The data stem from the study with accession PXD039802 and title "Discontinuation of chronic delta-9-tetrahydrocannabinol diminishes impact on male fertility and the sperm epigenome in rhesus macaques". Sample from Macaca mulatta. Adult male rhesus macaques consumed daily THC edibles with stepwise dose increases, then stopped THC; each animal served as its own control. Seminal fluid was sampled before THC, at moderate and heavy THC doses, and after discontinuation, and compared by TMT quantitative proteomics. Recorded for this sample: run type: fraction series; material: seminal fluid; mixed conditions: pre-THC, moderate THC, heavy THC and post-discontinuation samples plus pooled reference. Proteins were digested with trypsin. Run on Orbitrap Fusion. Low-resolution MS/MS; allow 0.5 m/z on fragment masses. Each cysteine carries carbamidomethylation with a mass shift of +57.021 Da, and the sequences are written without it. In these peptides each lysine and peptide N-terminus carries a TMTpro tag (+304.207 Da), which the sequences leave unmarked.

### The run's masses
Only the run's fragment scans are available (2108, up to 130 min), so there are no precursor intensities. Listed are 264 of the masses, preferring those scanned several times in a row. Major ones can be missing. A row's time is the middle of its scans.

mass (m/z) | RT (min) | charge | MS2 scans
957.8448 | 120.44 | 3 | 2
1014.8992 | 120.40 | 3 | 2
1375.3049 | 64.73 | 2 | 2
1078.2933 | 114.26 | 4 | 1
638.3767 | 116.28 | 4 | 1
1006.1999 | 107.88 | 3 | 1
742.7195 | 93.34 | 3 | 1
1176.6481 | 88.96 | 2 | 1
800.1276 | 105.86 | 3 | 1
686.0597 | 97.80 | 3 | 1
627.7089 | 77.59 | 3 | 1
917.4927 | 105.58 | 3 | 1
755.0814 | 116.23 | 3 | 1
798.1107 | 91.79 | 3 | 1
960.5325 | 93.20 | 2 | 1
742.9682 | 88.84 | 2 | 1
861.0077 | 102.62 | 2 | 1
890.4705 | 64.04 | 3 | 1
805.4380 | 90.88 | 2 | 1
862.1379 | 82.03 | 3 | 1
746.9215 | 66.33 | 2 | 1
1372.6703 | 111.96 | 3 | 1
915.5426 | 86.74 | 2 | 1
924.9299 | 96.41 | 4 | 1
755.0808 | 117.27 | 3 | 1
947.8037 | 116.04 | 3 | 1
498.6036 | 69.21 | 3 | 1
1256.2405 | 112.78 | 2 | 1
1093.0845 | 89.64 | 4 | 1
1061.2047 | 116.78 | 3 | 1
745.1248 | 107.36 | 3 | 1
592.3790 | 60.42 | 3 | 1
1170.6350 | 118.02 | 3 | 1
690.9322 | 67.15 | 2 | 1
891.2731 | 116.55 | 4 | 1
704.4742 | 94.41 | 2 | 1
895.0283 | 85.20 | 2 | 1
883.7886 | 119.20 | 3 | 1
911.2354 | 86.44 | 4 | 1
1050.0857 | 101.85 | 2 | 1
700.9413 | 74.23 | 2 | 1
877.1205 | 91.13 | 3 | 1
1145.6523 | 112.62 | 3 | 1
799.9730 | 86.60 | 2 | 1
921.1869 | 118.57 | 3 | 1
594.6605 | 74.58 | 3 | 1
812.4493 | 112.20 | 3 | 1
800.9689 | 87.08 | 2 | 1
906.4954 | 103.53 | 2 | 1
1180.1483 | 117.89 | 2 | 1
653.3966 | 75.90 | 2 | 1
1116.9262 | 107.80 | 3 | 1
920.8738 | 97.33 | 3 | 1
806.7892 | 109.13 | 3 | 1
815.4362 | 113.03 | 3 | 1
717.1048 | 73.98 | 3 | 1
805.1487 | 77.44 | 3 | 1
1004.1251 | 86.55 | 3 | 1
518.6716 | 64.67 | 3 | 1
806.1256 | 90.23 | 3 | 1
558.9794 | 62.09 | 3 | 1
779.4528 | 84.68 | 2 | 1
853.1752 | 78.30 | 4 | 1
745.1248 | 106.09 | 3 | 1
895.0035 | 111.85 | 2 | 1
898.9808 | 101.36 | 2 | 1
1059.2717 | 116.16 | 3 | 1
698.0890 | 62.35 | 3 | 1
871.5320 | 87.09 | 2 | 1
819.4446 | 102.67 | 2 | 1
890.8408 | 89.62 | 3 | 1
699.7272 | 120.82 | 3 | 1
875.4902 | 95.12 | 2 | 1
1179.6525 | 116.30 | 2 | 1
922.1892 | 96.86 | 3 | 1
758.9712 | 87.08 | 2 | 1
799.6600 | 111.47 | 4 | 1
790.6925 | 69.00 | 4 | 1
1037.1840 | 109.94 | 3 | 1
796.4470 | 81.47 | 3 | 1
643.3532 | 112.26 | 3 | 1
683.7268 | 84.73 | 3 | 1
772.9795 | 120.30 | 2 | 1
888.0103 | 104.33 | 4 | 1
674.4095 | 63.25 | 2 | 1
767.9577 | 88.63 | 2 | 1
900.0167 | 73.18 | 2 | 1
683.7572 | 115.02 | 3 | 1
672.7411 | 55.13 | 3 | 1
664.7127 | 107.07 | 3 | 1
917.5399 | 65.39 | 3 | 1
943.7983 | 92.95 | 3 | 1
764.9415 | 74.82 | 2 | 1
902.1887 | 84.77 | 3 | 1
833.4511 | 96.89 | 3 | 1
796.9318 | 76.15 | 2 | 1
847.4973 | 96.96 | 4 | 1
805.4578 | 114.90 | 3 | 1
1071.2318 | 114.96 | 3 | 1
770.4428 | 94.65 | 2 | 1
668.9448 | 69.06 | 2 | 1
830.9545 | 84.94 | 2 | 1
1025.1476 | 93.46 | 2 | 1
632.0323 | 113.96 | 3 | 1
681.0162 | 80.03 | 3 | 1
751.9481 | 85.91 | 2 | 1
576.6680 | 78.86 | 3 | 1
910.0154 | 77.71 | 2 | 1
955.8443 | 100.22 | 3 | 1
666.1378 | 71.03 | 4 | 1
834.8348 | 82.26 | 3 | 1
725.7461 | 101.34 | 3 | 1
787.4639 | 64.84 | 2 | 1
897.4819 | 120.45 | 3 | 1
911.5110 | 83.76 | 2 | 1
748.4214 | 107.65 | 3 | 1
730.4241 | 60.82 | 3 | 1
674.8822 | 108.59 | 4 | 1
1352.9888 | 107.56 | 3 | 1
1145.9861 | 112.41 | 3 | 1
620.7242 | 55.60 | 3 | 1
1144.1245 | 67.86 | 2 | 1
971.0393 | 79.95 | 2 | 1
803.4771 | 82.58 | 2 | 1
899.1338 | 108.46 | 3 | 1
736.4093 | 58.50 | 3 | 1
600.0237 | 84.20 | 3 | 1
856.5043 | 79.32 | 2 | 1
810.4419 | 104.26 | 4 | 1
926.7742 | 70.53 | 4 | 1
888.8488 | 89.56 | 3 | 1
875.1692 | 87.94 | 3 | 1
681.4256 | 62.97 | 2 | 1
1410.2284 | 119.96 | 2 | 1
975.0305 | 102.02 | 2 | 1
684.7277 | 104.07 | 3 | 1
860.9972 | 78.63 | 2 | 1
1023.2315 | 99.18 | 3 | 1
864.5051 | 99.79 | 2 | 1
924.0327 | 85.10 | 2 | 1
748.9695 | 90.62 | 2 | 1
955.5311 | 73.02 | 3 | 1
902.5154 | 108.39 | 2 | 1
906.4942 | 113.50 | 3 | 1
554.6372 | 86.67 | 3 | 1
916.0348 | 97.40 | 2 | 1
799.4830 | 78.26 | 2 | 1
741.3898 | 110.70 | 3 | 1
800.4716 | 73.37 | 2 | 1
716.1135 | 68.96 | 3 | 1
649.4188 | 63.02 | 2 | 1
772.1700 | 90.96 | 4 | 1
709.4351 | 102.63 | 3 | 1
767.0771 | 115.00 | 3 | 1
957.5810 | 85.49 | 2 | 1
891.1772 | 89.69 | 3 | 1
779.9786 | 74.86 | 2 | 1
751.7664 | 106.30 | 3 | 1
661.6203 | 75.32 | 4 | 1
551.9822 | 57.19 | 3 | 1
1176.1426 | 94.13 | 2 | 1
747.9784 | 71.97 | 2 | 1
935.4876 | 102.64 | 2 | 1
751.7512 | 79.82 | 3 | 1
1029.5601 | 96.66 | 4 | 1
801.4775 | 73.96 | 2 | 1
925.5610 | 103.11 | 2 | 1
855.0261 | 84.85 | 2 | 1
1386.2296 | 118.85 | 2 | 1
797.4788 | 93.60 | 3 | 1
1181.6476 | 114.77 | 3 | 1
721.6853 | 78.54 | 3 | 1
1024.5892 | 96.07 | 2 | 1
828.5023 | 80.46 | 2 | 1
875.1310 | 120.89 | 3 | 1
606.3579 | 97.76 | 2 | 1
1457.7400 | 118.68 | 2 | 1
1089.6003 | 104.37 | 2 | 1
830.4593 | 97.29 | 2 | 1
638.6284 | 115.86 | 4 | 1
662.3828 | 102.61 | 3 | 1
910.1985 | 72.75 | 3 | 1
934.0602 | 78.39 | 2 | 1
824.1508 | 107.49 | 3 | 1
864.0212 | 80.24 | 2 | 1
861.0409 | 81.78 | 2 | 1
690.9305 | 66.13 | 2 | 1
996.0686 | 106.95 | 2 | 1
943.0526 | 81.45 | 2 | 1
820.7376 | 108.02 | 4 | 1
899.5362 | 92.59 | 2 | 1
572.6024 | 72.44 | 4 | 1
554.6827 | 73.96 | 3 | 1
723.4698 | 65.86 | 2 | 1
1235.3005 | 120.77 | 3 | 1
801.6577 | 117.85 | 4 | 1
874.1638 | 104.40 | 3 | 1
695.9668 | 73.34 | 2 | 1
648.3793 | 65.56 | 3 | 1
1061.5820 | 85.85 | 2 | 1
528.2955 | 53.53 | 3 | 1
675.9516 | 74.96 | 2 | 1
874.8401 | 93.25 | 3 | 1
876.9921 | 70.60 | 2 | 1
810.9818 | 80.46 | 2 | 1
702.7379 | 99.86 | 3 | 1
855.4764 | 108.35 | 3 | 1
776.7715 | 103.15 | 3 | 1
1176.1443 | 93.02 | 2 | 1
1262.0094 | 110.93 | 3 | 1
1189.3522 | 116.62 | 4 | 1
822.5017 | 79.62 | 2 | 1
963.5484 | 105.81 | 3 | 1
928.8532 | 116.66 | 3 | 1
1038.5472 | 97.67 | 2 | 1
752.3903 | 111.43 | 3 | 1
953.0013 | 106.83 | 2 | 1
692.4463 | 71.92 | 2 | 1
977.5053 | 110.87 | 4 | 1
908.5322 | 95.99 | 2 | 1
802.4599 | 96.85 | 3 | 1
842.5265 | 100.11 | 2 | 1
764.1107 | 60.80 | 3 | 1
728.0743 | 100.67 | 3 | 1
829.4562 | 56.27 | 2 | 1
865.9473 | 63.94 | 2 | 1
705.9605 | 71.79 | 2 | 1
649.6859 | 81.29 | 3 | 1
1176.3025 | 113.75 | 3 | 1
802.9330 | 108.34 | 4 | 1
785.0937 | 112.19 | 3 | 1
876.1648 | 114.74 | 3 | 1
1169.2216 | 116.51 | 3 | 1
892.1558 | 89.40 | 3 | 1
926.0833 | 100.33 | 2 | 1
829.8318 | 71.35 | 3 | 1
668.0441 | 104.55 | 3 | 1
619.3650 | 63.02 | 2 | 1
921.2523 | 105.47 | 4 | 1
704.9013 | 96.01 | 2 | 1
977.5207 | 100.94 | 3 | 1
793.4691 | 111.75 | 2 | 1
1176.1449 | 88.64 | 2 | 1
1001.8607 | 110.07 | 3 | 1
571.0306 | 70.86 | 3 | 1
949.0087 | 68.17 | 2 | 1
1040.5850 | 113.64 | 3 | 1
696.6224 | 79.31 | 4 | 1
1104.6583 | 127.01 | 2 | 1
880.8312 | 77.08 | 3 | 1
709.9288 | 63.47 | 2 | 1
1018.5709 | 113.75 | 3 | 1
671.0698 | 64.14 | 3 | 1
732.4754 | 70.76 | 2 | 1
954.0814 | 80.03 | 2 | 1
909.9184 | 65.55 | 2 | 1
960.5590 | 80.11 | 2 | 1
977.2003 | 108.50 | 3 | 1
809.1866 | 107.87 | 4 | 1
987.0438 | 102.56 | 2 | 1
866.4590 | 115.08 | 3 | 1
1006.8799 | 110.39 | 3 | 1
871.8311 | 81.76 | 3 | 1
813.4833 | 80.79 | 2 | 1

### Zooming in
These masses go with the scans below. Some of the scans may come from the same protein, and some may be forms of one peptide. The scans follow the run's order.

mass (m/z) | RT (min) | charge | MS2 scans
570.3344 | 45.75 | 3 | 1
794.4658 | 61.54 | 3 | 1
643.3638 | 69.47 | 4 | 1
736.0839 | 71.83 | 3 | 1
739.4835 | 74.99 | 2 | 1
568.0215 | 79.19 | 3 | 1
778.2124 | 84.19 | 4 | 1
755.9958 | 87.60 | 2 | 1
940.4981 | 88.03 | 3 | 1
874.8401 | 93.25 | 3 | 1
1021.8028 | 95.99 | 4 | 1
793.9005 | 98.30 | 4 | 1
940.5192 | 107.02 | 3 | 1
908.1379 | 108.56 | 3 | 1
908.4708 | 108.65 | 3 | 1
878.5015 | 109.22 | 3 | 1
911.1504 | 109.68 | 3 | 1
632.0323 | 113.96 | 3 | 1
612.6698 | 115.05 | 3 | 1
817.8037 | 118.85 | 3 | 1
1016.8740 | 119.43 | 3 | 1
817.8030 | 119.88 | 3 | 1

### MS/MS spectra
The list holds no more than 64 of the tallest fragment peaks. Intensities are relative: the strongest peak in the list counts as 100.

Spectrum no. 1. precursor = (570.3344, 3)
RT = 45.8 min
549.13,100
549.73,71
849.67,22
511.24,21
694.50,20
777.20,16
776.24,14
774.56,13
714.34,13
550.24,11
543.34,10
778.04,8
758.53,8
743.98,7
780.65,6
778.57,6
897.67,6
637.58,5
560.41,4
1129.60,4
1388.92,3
Leading candidate: unidentified

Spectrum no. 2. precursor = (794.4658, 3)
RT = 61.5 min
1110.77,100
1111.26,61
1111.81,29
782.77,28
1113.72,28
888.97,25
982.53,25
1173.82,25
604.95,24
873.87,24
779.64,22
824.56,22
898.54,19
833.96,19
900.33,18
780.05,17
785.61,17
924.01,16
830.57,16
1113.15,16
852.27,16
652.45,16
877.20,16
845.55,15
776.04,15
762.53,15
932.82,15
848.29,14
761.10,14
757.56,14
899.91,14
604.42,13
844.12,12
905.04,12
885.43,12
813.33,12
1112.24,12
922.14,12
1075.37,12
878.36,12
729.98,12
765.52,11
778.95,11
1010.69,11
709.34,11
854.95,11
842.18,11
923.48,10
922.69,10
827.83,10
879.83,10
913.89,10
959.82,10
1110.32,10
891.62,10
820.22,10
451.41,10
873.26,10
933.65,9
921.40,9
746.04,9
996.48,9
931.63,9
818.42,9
Leading candidate: IVSGKDYSVTANSK
How sure: high, 99%
Next best: -
Peak identities: y1 at 451.41; b3 at 604.42; y3 at 652.45; b8++ at 729.98; b9++ at 779.64; y5 at 824.56; b12++ at 922.69; y6 at 923.48; y7 at 1010.69; y8 at 1173.82

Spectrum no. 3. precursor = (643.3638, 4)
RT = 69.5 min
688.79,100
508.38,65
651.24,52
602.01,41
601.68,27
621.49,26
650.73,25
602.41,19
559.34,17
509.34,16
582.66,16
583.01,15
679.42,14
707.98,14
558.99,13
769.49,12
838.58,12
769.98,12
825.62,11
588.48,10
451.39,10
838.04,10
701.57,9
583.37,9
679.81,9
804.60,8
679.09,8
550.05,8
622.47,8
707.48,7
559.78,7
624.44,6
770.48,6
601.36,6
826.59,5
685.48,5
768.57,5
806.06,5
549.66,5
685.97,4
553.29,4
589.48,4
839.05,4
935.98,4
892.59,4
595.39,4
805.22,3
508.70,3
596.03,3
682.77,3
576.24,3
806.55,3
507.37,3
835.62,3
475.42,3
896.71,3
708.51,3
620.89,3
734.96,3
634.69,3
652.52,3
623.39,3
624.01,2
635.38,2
Leading candidate: VALLSGGGSGHEPAHAGFIGK
How sure: high, 99%
Next best: -
Peak identities: y1 at 451.39; b2 at 475.42; y2 at 508.38; b15+++ at 559.34; b16+++ at 583.01; b3 at 588.48; b3 isotope at 589.48; y9++ or b17+++ at 601.68; b11++ at 620.89; y3 at 621.49; y3 isotope at 622.47; b12++ at 685.48; b19+++ at 688.79; b4 at 701.57; y4 at 768.57; b14++ at 769.49; y13++ at 806.55; y5 at 825.62; y5 isotope at 826.59; b15++ at 838.04; y6 at 896.71

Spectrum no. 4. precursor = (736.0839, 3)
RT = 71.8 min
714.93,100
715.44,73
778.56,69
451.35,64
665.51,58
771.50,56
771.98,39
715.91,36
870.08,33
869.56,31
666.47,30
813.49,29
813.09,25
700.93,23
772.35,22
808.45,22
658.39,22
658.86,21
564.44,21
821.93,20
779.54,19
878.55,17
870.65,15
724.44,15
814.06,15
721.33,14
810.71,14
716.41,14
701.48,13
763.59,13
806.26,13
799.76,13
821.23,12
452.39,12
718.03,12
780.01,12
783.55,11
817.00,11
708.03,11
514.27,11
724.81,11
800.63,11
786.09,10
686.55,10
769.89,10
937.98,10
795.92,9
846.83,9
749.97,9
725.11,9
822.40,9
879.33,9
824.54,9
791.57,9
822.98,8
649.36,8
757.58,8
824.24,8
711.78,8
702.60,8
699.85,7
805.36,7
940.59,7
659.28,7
Leading candidate: STFYHSSSNIITIK
How sure: high, 99%
Next best: -
Peak identities: y1 at 451.35; y1 isotope at 452.39; y2 at 564.44; b9++ at 658.39; y3 at 665.51; y3 isotope at 666.47; b10++ at 714.93; b11++ at 771.50; y4 at 778.56; y4 isotope at 779.54; b12++ at 821.93; b13-H2O++ at 869.56; b13++ at 878.55; b5 at 940.59

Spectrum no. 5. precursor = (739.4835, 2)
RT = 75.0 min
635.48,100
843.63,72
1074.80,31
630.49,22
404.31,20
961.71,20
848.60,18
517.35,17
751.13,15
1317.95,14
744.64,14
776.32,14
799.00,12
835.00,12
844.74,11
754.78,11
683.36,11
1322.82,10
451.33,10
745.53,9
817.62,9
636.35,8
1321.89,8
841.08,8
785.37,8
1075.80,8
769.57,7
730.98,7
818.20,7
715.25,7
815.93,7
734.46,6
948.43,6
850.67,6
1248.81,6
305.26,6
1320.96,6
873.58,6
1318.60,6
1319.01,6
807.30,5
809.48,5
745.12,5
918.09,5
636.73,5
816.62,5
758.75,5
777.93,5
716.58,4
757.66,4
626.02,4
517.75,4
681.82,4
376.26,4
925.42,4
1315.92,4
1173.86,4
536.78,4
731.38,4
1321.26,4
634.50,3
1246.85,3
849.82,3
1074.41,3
Leading candidate: VILNVPSK
How sure: high, 99%
Next best: -
Peak identities: a1 at 376.26; b1 at 404.31; y1 at 451.33; b2 at 517.35; b3 at 630.49; y3 at 635.48; y3 isotope at 636.35; y4 at 734.46; b4 at 744.64; b5 at 843.63; b5 isotope at 844.74; y5 at 848.60; y6 at 961.71; y7 at 1074.80; y7 isotope at 1075.80

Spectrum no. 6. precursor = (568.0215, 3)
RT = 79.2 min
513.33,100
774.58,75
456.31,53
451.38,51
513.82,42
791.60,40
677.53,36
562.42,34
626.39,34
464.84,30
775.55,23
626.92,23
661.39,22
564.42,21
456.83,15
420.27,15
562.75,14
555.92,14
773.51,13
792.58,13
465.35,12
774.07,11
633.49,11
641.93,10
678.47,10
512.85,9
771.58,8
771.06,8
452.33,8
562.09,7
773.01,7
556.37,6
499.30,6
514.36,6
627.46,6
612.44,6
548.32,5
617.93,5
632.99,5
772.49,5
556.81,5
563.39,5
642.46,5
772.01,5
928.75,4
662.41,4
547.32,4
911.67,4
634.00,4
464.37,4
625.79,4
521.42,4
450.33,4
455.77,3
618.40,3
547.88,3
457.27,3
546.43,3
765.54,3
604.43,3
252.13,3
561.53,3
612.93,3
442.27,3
Leading candidate: DQLIHNLLK
How sure: high, 99%
Next best: -
Peak identities: b1 at 420.27; y1 at 451.38; y1 isotope at 452.33; b5++ at 456.31; y5++ at 464.84; b6++ at 513.33; y6++ at 521.42; y2-H2O at 546.43; b2 at 548.32; p-H2O+++ at 562.42; y2 at 564.42; b8++ at 626.39; a3 or y8-NH3++ at 633.49; y8++ at 641.93; b3 at 661.39; b3 isotope at 662.41; y3 at 677.53; y3 isotope at 678.47; b4 at 774.58; b4 isotope at 775.55; y4 at 791.60; y4 isotope at 792.58; y5 at 928.75

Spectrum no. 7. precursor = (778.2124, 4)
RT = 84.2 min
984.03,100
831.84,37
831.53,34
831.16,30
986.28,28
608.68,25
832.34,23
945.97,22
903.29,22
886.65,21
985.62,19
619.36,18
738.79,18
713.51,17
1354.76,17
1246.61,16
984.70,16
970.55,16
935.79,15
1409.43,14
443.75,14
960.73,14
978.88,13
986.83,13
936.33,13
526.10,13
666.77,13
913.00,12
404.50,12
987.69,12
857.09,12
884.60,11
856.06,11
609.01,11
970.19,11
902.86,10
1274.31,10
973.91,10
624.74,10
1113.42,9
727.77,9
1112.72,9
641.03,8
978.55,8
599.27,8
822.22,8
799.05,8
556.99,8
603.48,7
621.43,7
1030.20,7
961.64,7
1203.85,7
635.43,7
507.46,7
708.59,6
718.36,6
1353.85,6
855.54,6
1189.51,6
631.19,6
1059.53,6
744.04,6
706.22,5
Leading candidate: VPTANVSVVDLTCRLEKPAK
How sure: fairly high, 90%
Next best: -
Peak identities: y10+++ at 609.01; y3 at 619.36; b13-H2O++ at 822.22; b13++ at 831.16; y9++ at 856.06; b6 at 886.65; y10++ at 913.00; y11++ at 970.55; b16++ at 1030.20; y14++ at 1112.72; y19++ at 1353.85

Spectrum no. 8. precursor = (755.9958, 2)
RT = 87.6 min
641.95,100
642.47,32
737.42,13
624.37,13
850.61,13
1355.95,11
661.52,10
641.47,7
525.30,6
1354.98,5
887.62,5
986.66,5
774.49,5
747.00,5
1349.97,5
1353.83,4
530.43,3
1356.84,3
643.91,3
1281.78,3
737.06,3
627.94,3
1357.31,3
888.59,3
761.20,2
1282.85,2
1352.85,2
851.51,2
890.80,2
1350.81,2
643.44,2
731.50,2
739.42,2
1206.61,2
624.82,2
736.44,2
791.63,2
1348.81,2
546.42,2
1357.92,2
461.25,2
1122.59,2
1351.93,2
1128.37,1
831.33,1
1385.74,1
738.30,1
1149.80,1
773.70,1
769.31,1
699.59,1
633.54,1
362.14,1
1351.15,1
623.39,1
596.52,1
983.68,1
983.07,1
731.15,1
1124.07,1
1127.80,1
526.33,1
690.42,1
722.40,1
Leading candidate: GYVIIKPL
How sure: high, 99%
Next best: -
Peak identities: b2 at 525.30; b2 isotope at 526.33; b3 at 624.37; b6++ at 641.95; y3 at 661.52; b4 at 737.42; b4 isotope at 738.30; p-H2O++ at 747.00; y4 at 774.49; b5 at 850.61; b5 isotope at 851.51; y5 at 887.62; y5 isotope at 888.59; y6 at 986.66; b6 at 1282.85

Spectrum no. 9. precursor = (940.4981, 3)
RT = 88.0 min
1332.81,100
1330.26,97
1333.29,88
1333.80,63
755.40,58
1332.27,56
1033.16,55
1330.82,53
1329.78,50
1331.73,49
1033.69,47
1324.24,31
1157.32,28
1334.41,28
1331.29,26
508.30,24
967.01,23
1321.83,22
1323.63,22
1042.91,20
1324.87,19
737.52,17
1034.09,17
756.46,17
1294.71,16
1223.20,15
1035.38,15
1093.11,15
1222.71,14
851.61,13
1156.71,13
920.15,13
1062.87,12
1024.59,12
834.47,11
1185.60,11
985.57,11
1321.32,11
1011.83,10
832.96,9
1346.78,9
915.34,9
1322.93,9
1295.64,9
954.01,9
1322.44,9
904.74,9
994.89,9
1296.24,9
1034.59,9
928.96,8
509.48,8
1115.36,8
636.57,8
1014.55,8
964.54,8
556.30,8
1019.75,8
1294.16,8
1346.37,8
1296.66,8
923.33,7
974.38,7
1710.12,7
Leading candidate: AYTDLSRPYSLFSYNTQGK
How sure: fairly high, 90%
Next best: -
Peak identities: y2 at 508.30; y2 isotope at 509.48; b7++ at 556.30; y3 at 636.57; y4 at 737.52; b4 at 755.40; b4 isotope at 756.46; y5-NH3 at 834.47; y5 at 851.61; y6 at 1014.55; y15++ at 1033.16; b17++ at 1156.71; y18++ at 1222.71

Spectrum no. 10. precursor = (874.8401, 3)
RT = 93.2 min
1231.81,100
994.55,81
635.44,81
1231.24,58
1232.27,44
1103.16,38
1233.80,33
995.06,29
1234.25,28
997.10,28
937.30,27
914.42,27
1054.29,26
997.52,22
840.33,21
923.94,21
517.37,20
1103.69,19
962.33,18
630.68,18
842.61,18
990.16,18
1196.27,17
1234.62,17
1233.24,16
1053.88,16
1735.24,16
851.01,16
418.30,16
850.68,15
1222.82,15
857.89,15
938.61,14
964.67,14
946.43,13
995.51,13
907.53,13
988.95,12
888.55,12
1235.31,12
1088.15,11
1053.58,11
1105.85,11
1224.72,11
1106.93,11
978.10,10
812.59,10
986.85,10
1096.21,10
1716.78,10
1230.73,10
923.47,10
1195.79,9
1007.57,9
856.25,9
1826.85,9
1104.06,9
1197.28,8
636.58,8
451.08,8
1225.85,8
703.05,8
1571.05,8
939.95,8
Leading candidate: LVINGSPITIFQERDPSK
How sure: high, 99%
Next best: -
Peak identities: b1 at 418.30; b2 at 517.37; y3 at 635.44; y3 isotope at 636.58; y16+++ at 703.05; b6 at 888.55; b14++ at 937.30; y14++ at 939.95; b15++ at 994.55; y15++ at 997.10; y16++ at 1053.88; y17++ at 1103.16

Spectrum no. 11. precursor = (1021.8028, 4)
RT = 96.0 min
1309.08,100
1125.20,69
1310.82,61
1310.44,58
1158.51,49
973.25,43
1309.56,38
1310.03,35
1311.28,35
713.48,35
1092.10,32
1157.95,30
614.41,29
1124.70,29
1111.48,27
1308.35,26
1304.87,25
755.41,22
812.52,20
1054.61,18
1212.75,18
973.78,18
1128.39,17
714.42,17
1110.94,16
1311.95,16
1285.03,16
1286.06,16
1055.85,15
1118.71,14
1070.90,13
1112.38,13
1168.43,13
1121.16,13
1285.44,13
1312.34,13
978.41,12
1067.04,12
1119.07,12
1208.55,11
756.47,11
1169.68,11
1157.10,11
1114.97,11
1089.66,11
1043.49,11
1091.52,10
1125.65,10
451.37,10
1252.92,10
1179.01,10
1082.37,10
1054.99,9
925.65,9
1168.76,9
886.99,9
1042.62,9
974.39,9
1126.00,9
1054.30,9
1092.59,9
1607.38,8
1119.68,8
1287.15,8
Leading candidate: AYTDLSRPYSLFSYNTQGKDNELVVYK
How sure: high, 99%
Next best: -
Peak identities: y1 at 451.37; y2 at 614.41; y3 at 713.48; y3 isotope at 714.42; b4 at 755.41; b4 isotope at 756.47; y4 at 812.52; y10++ at 886.99; y5 at 925.65; b20+++ at 973.25; y6 at 1054.61; y23+++ at 1110.94; b7 at 1111.48; b7 isotope at 1112.38; b25+++ at 1157.95; y7 at 1168.76; b8 at 1208.55; y17-H2O++ at 1304.87

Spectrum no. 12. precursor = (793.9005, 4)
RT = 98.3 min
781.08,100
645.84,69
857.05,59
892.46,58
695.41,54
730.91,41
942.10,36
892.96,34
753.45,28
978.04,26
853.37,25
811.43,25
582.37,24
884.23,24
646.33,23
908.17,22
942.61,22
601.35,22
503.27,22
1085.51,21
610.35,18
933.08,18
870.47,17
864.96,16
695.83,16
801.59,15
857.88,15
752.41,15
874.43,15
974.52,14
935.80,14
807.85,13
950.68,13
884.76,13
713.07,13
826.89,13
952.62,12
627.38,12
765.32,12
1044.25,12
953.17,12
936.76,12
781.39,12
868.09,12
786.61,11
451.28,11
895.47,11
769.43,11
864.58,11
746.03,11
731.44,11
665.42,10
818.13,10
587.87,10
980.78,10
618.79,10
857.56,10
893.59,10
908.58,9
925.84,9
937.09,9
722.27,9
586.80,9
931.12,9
Leading candidate: QTMSHDSQAVASALQSCFSHLMK
How sure: fairly high, 90%
Next best: -
Peak identities: y1 at 451.28; y2 at 582.37; b8++ at 610.35; b9++ at 645.84; b3 at 665.42; y3 at 695.41; b11++ at 730.91; b4 at 752.41; y12++ at 857.05; y13++ at 892.46; y14++ at 942.10

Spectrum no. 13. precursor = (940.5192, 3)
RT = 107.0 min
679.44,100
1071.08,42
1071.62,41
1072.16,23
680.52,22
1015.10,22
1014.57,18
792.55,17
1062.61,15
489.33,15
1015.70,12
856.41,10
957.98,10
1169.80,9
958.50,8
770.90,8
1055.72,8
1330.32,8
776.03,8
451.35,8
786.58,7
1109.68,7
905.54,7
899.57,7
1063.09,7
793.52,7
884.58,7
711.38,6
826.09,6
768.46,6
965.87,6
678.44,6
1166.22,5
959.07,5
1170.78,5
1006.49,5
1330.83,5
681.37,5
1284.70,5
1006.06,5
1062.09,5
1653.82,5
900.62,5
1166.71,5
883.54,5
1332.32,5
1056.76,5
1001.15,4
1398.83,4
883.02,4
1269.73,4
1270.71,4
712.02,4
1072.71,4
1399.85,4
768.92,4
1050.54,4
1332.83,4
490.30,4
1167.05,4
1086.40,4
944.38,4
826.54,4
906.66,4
Leading candidate: AIPSIIGVNN[Deamidated]HECGFLLPMK
How sure: medium, 70%
Next best: AIPSIIGVN[Deamidated]NHECGFLLPMK, very low, 30%
Localization is not certain.
Peak identities under the best match: y1 at 451.35; b2 at 489.33; b2 isotope at 490.30; y3 at 679.44; y3 isotope at 680.52; b11++ at 711.38; b12++ at 776.03; b5 at 786.58; y4 at 792.55; y4 isotope at 793.52; y11++ at 826.09; b13++ at 856.41; y12++ at 883.02; b14++ at 884.58; b6 at 899.57; b6 isotope at 900.62; y5 at 905.54; y5 isotope at 906.66; b15++ at 957.98; b16++ at 1014.57; b8 at 1055.72; b8 isotope at 1056.76; b17-H2O++ at 1062.09; b17++ at 1071.08; y7 at 1109.68; y18++ at 1166.22; b9 at 1169.80; b9 isotope at 1170.78; y8 at 1269.73; y8 isotope at 1270.71; b10 at 1284.70; y9 at 1398.83; y9 isotope at 1399.85

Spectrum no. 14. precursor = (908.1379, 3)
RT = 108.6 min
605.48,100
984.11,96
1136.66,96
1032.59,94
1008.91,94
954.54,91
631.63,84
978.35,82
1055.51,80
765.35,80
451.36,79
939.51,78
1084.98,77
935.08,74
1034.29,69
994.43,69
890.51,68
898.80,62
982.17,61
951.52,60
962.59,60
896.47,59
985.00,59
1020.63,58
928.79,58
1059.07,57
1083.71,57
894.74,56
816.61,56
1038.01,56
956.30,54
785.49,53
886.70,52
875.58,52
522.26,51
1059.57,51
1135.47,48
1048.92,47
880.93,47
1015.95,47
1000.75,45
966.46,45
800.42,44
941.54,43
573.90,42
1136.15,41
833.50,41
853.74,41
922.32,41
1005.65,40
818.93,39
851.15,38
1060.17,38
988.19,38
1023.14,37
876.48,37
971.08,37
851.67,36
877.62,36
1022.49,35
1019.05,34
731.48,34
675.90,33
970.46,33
Leading candidate: HLMTLVM[Oxidation]DPLQTASVQWFER
How sure: medium, 75%
Next best: HLM[Oxidation]TLVMDPLQTASVQWFER, very low, 15%
Localization is not certain.
Peak identities under the best match: y3 at 451.36; y12++ at 731.48; y5 at 765.35; b11++ at 800.42; b12++ at 851.15; b13++ at 886.70; y7 at 951.52; y17++ at 1019.05; y8 at 1022.49; b17++ at 1136.66

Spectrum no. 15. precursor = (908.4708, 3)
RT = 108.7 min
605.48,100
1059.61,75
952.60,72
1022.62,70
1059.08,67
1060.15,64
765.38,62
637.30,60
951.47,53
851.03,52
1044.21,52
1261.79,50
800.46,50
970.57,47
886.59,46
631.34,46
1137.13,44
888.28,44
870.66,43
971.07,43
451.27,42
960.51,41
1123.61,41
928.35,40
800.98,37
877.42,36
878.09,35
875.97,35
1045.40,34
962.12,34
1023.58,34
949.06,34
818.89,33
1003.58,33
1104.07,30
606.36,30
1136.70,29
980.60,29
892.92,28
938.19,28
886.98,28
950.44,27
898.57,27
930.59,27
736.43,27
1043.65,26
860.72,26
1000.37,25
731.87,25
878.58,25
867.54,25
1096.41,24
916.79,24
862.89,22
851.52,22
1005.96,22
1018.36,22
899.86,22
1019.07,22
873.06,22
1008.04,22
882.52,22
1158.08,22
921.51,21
Leading candidate: HLMTLVM[Oxidation]DPLQ[Deamidated]TASVQWFER
How sure: low, 45%
Next best: HLMTLVM[Oxidation]DPLQTASVQWFER selected as M+1, very low, 30%; HLM[Oxidation]TLVMDPLQTASVQWFER selected as M+1, very low, 15%
Peak identities under the best match: y3 at 451.27; b8++ at 631.34; y4 at 637.30; y12++ at 731.87; b10++ at 736.43; y5 at 765.38; b11++ at 800.98; b12++ at 851.52; y14++ at 862.89; b5-H2O at 882.52; b13++ at 886.98; b14-H2O++ at 921.51; b14++ at 930.59; y7 at 951.47; y8 at 1022.62; y8 isotope at 1023.58; b16++ at 1044.21; y9 at 1123.61; b17++ at 1137.13; b8 at 1261.79

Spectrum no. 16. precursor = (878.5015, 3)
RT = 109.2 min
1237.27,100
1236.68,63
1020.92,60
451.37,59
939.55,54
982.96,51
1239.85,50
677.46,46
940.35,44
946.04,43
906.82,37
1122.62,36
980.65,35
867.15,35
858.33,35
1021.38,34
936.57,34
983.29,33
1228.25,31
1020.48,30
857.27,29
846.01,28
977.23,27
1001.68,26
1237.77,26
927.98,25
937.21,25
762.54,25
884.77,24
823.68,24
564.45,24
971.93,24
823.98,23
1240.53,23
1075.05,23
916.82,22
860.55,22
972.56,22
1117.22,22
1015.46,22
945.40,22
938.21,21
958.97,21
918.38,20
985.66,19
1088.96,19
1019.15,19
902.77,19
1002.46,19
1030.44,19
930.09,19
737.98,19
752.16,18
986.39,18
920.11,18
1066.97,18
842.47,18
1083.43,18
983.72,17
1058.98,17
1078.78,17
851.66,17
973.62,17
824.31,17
Leading candidate: IGTADRELIQTSALNFLTPLR
How sure: fairly high, 90%
Next best: -
Peak identities: b11++ at 752.16; b5 at 762.54; y7-H2O at 842.47; y15++ at 858.33; y7 at 860.55; b6 at 918.38; y16++ at 936.57

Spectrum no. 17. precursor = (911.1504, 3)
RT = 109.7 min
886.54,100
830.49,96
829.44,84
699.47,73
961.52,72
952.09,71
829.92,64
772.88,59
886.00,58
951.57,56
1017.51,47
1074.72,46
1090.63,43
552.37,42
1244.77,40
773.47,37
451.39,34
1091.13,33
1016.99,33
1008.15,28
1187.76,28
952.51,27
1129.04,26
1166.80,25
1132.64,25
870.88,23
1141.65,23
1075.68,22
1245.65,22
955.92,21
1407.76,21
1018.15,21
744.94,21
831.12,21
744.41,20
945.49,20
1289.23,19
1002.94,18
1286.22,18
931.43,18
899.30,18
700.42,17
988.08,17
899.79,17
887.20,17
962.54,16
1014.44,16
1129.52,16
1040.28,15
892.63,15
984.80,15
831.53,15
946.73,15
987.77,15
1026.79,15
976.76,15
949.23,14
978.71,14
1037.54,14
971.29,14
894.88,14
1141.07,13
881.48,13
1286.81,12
Leading candidate: SLEGGGAGPVDYHLLMMFTK
How sure: high, 99%
Next best: -
Peak identities: y1 at 451.39; y2 at 552.37; y3 at 699.47; y3 isotope at 700.42; y9++ at 744.41; b13++ at 772.88; b14++ at 829.44; y4 at 830.49; b15++ at 886.00; b16++ at 951.57; y5 at 961.52; y5 isotope at 962.54; b17-H2O++ at 1008.15; b17++ at 1017.51; y6 at 1074.72; y6 isotope at 1075.68; b18++ at 1090.63; b10 at 1129.52; b19++ at 1141.07; y7 at 1187.76; b11 at 1244.77; b11 isotope at 1245.65; b12 at 1407.76

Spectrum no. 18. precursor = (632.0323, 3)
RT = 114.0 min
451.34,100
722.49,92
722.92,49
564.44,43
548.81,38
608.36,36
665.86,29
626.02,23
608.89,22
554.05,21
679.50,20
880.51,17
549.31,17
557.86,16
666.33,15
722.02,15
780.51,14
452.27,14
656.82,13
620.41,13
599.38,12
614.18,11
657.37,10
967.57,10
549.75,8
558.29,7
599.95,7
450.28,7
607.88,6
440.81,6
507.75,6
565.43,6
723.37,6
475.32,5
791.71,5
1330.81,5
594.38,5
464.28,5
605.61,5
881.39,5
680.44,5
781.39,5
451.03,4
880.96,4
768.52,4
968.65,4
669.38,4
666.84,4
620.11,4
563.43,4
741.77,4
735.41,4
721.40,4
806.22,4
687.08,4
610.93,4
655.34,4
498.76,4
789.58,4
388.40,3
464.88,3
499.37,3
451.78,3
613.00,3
Leading candidate: SLDFLSFTDLK
How sure: high, 99%
Next best: -
Peak identities: b5++ at 440.81; y1 at 451.34; y5++ at 464.28; b6-H2O++ at 475.32; y6++ at 507.75; b7-H2O++ at 548.81; b7++ at 557.86; y2 at 564.44; y2 isotope at 565.43; b8-H2O++ at 599.38; b8++ at 608.36; b3 at 620.41; p-H2O+++ at 626.02; b9-H2O++ at 656.82; b9++ at 665.86; y3 at 679.50; y3 isotope at 680.44; b10++ at 722.49; y4 at 780.51; y4 isotope at 781.39; b5 at 880.51; b6 at 967.57; b6 isotope at 968.65; b9 at 1330.81

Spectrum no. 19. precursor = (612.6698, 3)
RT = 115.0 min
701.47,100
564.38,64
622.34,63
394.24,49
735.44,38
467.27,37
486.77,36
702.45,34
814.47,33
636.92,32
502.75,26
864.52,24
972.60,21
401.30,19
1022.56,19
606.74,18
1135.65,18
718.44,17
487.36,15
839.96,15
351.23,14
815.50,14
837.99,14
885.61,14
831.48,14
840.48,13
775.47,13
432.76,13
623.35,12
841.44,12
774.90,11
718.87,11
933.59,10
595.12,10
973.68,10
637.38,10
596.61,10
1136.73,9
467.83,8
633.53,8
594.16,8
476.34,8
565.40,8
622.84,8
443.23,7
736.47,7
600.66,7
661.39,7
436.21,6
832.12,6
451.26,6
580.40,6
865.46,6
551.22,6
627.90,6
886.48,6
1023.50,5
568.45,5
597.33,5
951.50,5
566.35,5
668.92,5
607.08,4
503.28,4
Leading candidate: MADLESALHYILR
How sure: high, 99%
Next best: -
Peak identities: y5++ at 351.23; y3 at 401.30; b1 at 436.21; y7++ at 443.23; b6-H2O++ at 467.27; b6++ at 476.34; y8++ at 486.77; b7-H2O++ at 502.75; y4 at 564.38; y4 isotope at 565.40; b8++ at 568.45; p-H2O+++ at 606.74; b3 at 622.34; b9-H2O++ at 627.90; b9++ at 636.92; y5 at 701.47; y5 isotope at 702.45; b10++ at 718.44; b4 at 735.44; b4 isotope at 736.47; b11++ at 774.90; y6 at 814.47; y6 isotope at 815.50; b12++ at 831.48; b5 at 864.52; b5 isotope at 865.46; y7 at 885.61; y7 isotope at 886.48; b6 at 951.50; y8 at 972.60; y8 isotope at 973.68; b7 at 1022.56; b7 isotope at 1023.50; b8 at 1135.65; b8 isotope at 1136.73

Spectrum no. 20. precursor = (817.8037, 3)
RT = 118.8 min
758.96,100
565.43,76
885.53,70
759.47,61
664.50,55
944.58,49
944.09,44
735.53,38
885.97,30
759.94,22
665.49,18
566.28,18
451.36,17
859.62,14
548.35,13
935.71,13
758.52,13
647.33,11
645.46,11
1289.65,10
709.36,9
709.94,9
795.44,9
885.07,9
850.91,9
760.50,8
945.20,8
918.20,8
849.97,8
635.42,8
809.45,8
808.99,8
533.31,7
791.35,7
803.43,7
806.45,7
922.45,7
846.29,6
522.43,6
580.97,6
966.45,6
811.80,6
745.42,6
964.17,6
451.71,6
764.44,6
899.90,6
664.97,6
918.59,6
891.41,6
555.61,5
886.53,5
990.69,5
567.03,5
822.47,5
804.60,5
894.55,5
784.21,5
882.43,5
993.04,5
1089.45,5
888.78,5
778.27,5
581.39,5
Leading candidate: GLAEVSEVAEQVLSAVNK
How sure: high, 99%
Next best: -
Peak identities: y1 at 451.36; y2-NH3 at 548.35; y2 at 565.43; y2 isotope at 566.28; b9++ at 580.97; b10++ at 645.46; y3 at 664.50; b11++ at 709.36; y4 at 735.53; b12++ at 758.96; y5 at 822.47; b15-H2O++ at 885.53; b15++ at 894.55; y6-NH3 at 918.59; y6 at 935.71; b16++ at 944.09; b7 at 990.69; b10 at 1289.65

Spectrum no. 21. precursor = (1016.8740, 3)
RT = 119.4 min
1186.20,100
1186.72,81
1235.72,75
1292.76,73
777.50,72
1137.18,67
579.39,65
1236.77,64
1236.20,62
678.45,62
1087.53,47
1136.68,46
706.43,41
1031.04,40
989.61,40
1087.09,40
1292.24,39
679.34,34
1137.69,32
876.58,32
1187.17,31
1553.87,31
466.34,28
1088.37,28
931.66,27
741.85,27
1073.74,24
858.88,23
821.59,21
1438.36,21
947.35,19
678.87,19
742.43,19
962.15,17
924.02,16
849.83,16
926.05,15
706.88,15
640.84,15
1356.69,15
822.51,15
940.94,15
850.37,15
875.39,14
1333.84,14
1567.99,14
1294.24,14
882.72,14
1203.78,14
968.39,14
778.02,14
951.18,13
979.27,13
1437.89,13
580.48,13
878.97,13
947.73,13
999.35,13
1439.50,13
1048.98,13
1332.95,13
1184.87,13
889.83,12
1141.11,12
Leading candidate: TGSASIFDGSALAAYEDVLVVVIQYR
How sure: fairly high, 90%
Next best: -
Peak identities: y3 at 466.34; y4 at 579.39; y4 isotope at 580.48; y5 at 678.45; b13++ at 741.85; y6 at 777.50; b6 at 821.59; b15++ at 858.88; y7 at 876.58; y8 at 989.61; b19++ at 1087.53; b20++ at 1136.68; b21++ at 1186.20; y10 at 1203.78; b22++ at 1235.72; b23++ at 1292.24; y11 at 1332.95; b25++ at 1437.89; b14 at 1553.87

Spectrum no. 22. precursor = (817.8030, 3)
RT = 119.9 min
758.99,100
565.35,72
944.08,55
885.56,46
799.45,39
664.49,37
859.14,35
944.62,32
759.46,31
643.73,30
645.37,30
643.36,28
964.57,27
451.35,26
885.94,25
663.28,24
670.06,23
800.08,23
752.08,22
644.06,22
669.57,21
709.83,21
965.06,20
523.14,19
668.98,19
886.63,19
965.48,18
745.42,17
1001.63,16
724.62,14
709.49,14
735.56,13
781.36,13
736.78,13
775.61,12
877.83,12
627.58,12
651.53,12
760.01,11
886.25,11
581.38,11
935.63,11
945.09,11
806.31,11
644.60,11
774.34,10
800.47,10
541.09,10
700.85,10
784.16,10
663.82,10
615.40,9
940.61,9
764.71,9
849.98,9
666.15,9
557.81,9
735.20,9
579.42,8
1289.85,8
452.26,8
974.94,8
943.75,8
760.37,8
The same precursor as scan 20. Shared peaks include that scan's b11++, b12++, b16++, y1, y2, y3, y4 and y6.
Leading candidate: GLAEVSEVAEQVLSAVNK
How sure: fairly high, 90%
Next best: -
Peak identities: y1 at 451.35; y1 isotope at 452.26; y2 at 565.35; b10++ at 645.37; y3 at 664.49; b11++ at 709.49; y4 at 735.56; b12++ at 758.99; b5 at 774.34; b14++ at 859.14; b15-H2O++ at 885.56; y6 at 935.63; b16++ at 944.08; b10 at 1289.85

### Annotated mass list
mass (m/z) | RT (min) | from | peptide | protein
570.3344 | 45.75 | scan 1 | unknown | -
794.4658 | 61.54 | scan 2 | IVSGKDYSVTANSK | LDHA
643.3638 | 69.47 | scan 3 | VALLSGGGSGHEPAHAGFIGK | TKFC
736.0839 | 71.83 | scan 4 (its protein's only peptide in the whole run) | STFYHSSSNIITIK | CUB domain-containing protein (F7EM39) (rests on one peptide)
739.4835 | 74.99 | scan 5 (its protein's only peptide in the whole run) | VILNVPSK | DSC3 (rests on one peptide)
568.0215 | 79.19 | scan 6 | DQLIHNLLK | LDHA
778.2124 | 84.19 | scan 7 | VPTANVSVVDLTCRLEKPAK | GAPDH
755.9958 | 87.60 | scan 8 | GYVIIKPL | APCS
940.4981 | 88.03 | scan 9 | AYTDLSRPYSLFSYNTQGK | APCS
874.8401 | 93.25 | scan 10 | LVINGSPITIFQERDPSK | GAPDH
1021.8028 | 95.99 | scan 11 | AYTDLSRPYSLFSYNTQGKDNELVVYK | APCS
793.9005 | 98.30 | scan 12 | QTMSHDSQAVASALQSCFSHLMK | MPI
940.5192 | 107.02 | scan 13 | AIPSIIGVNN[Deamidated]HECGFLLPMK (site uncertain) | CES5A
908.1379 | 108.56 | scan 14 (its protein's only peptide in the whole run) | HLMTLVM[Oxidation]DPLQTASVQWFER (site uncertain) | ADSL (rests on one peptide)
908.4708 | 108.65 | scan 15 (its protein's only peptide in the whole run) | HLMTLVM[Oxidation]DPLQ[Deamidated]TASVQWFER (modification uncertain) | ADSL (rests on one peptide)
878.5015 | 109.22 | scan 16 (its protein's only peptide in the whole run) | IGTADRELIQTSALNFLTPLR | SH3GLB1 (rests on one peptide)
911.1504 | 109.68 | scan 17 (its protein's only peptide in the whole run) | SLEGGGAGPVDYHLLMMFTK | XXYLT1 (rests on one peptide)
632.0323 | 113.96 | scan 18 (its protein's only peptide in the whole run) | SLDFLSFTDLK | NPL (rests on one peptide)
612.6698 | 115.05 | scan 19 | MADLESALHYILR | QSOX1
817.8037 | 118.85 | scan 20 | GLAEVSEVAEQVLSAVNK | SCPEP1
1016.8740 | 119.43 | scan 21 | TGSASIFDGSALAAYEDVLVVVIQYR | CES5A
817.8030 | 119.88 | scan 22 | GLAEVSEVAEQVLSAVNK | SCPEP1

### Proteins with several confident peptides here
- Scans 2 and 6: 2 peptides of L-lactate dehydrogenase (LDHA, F6R1N2). These scans cover residues 35-43 and 106-119 of its 361 residues.
- Scans 7 and 10: 2 peptides of Glyceraldehyde-3-phosphate dehydrogenase (GAPDH, I2CWU4). These scans cover residues 67-84 and 235-254 of its 335 residues.
- Scans 8, 9 and 11: 3 peptides of Pentraxin family member (APCS, F7H1V9). These scans cover residues 58-84 and 213-220 of its 223 residues.
- Scans 13 and 21: 2 peptides of Carboxylic ester hydrolase (CES5A, F7AIM4). These scans cover residues 179-204 and 362-381 of its 604 residues.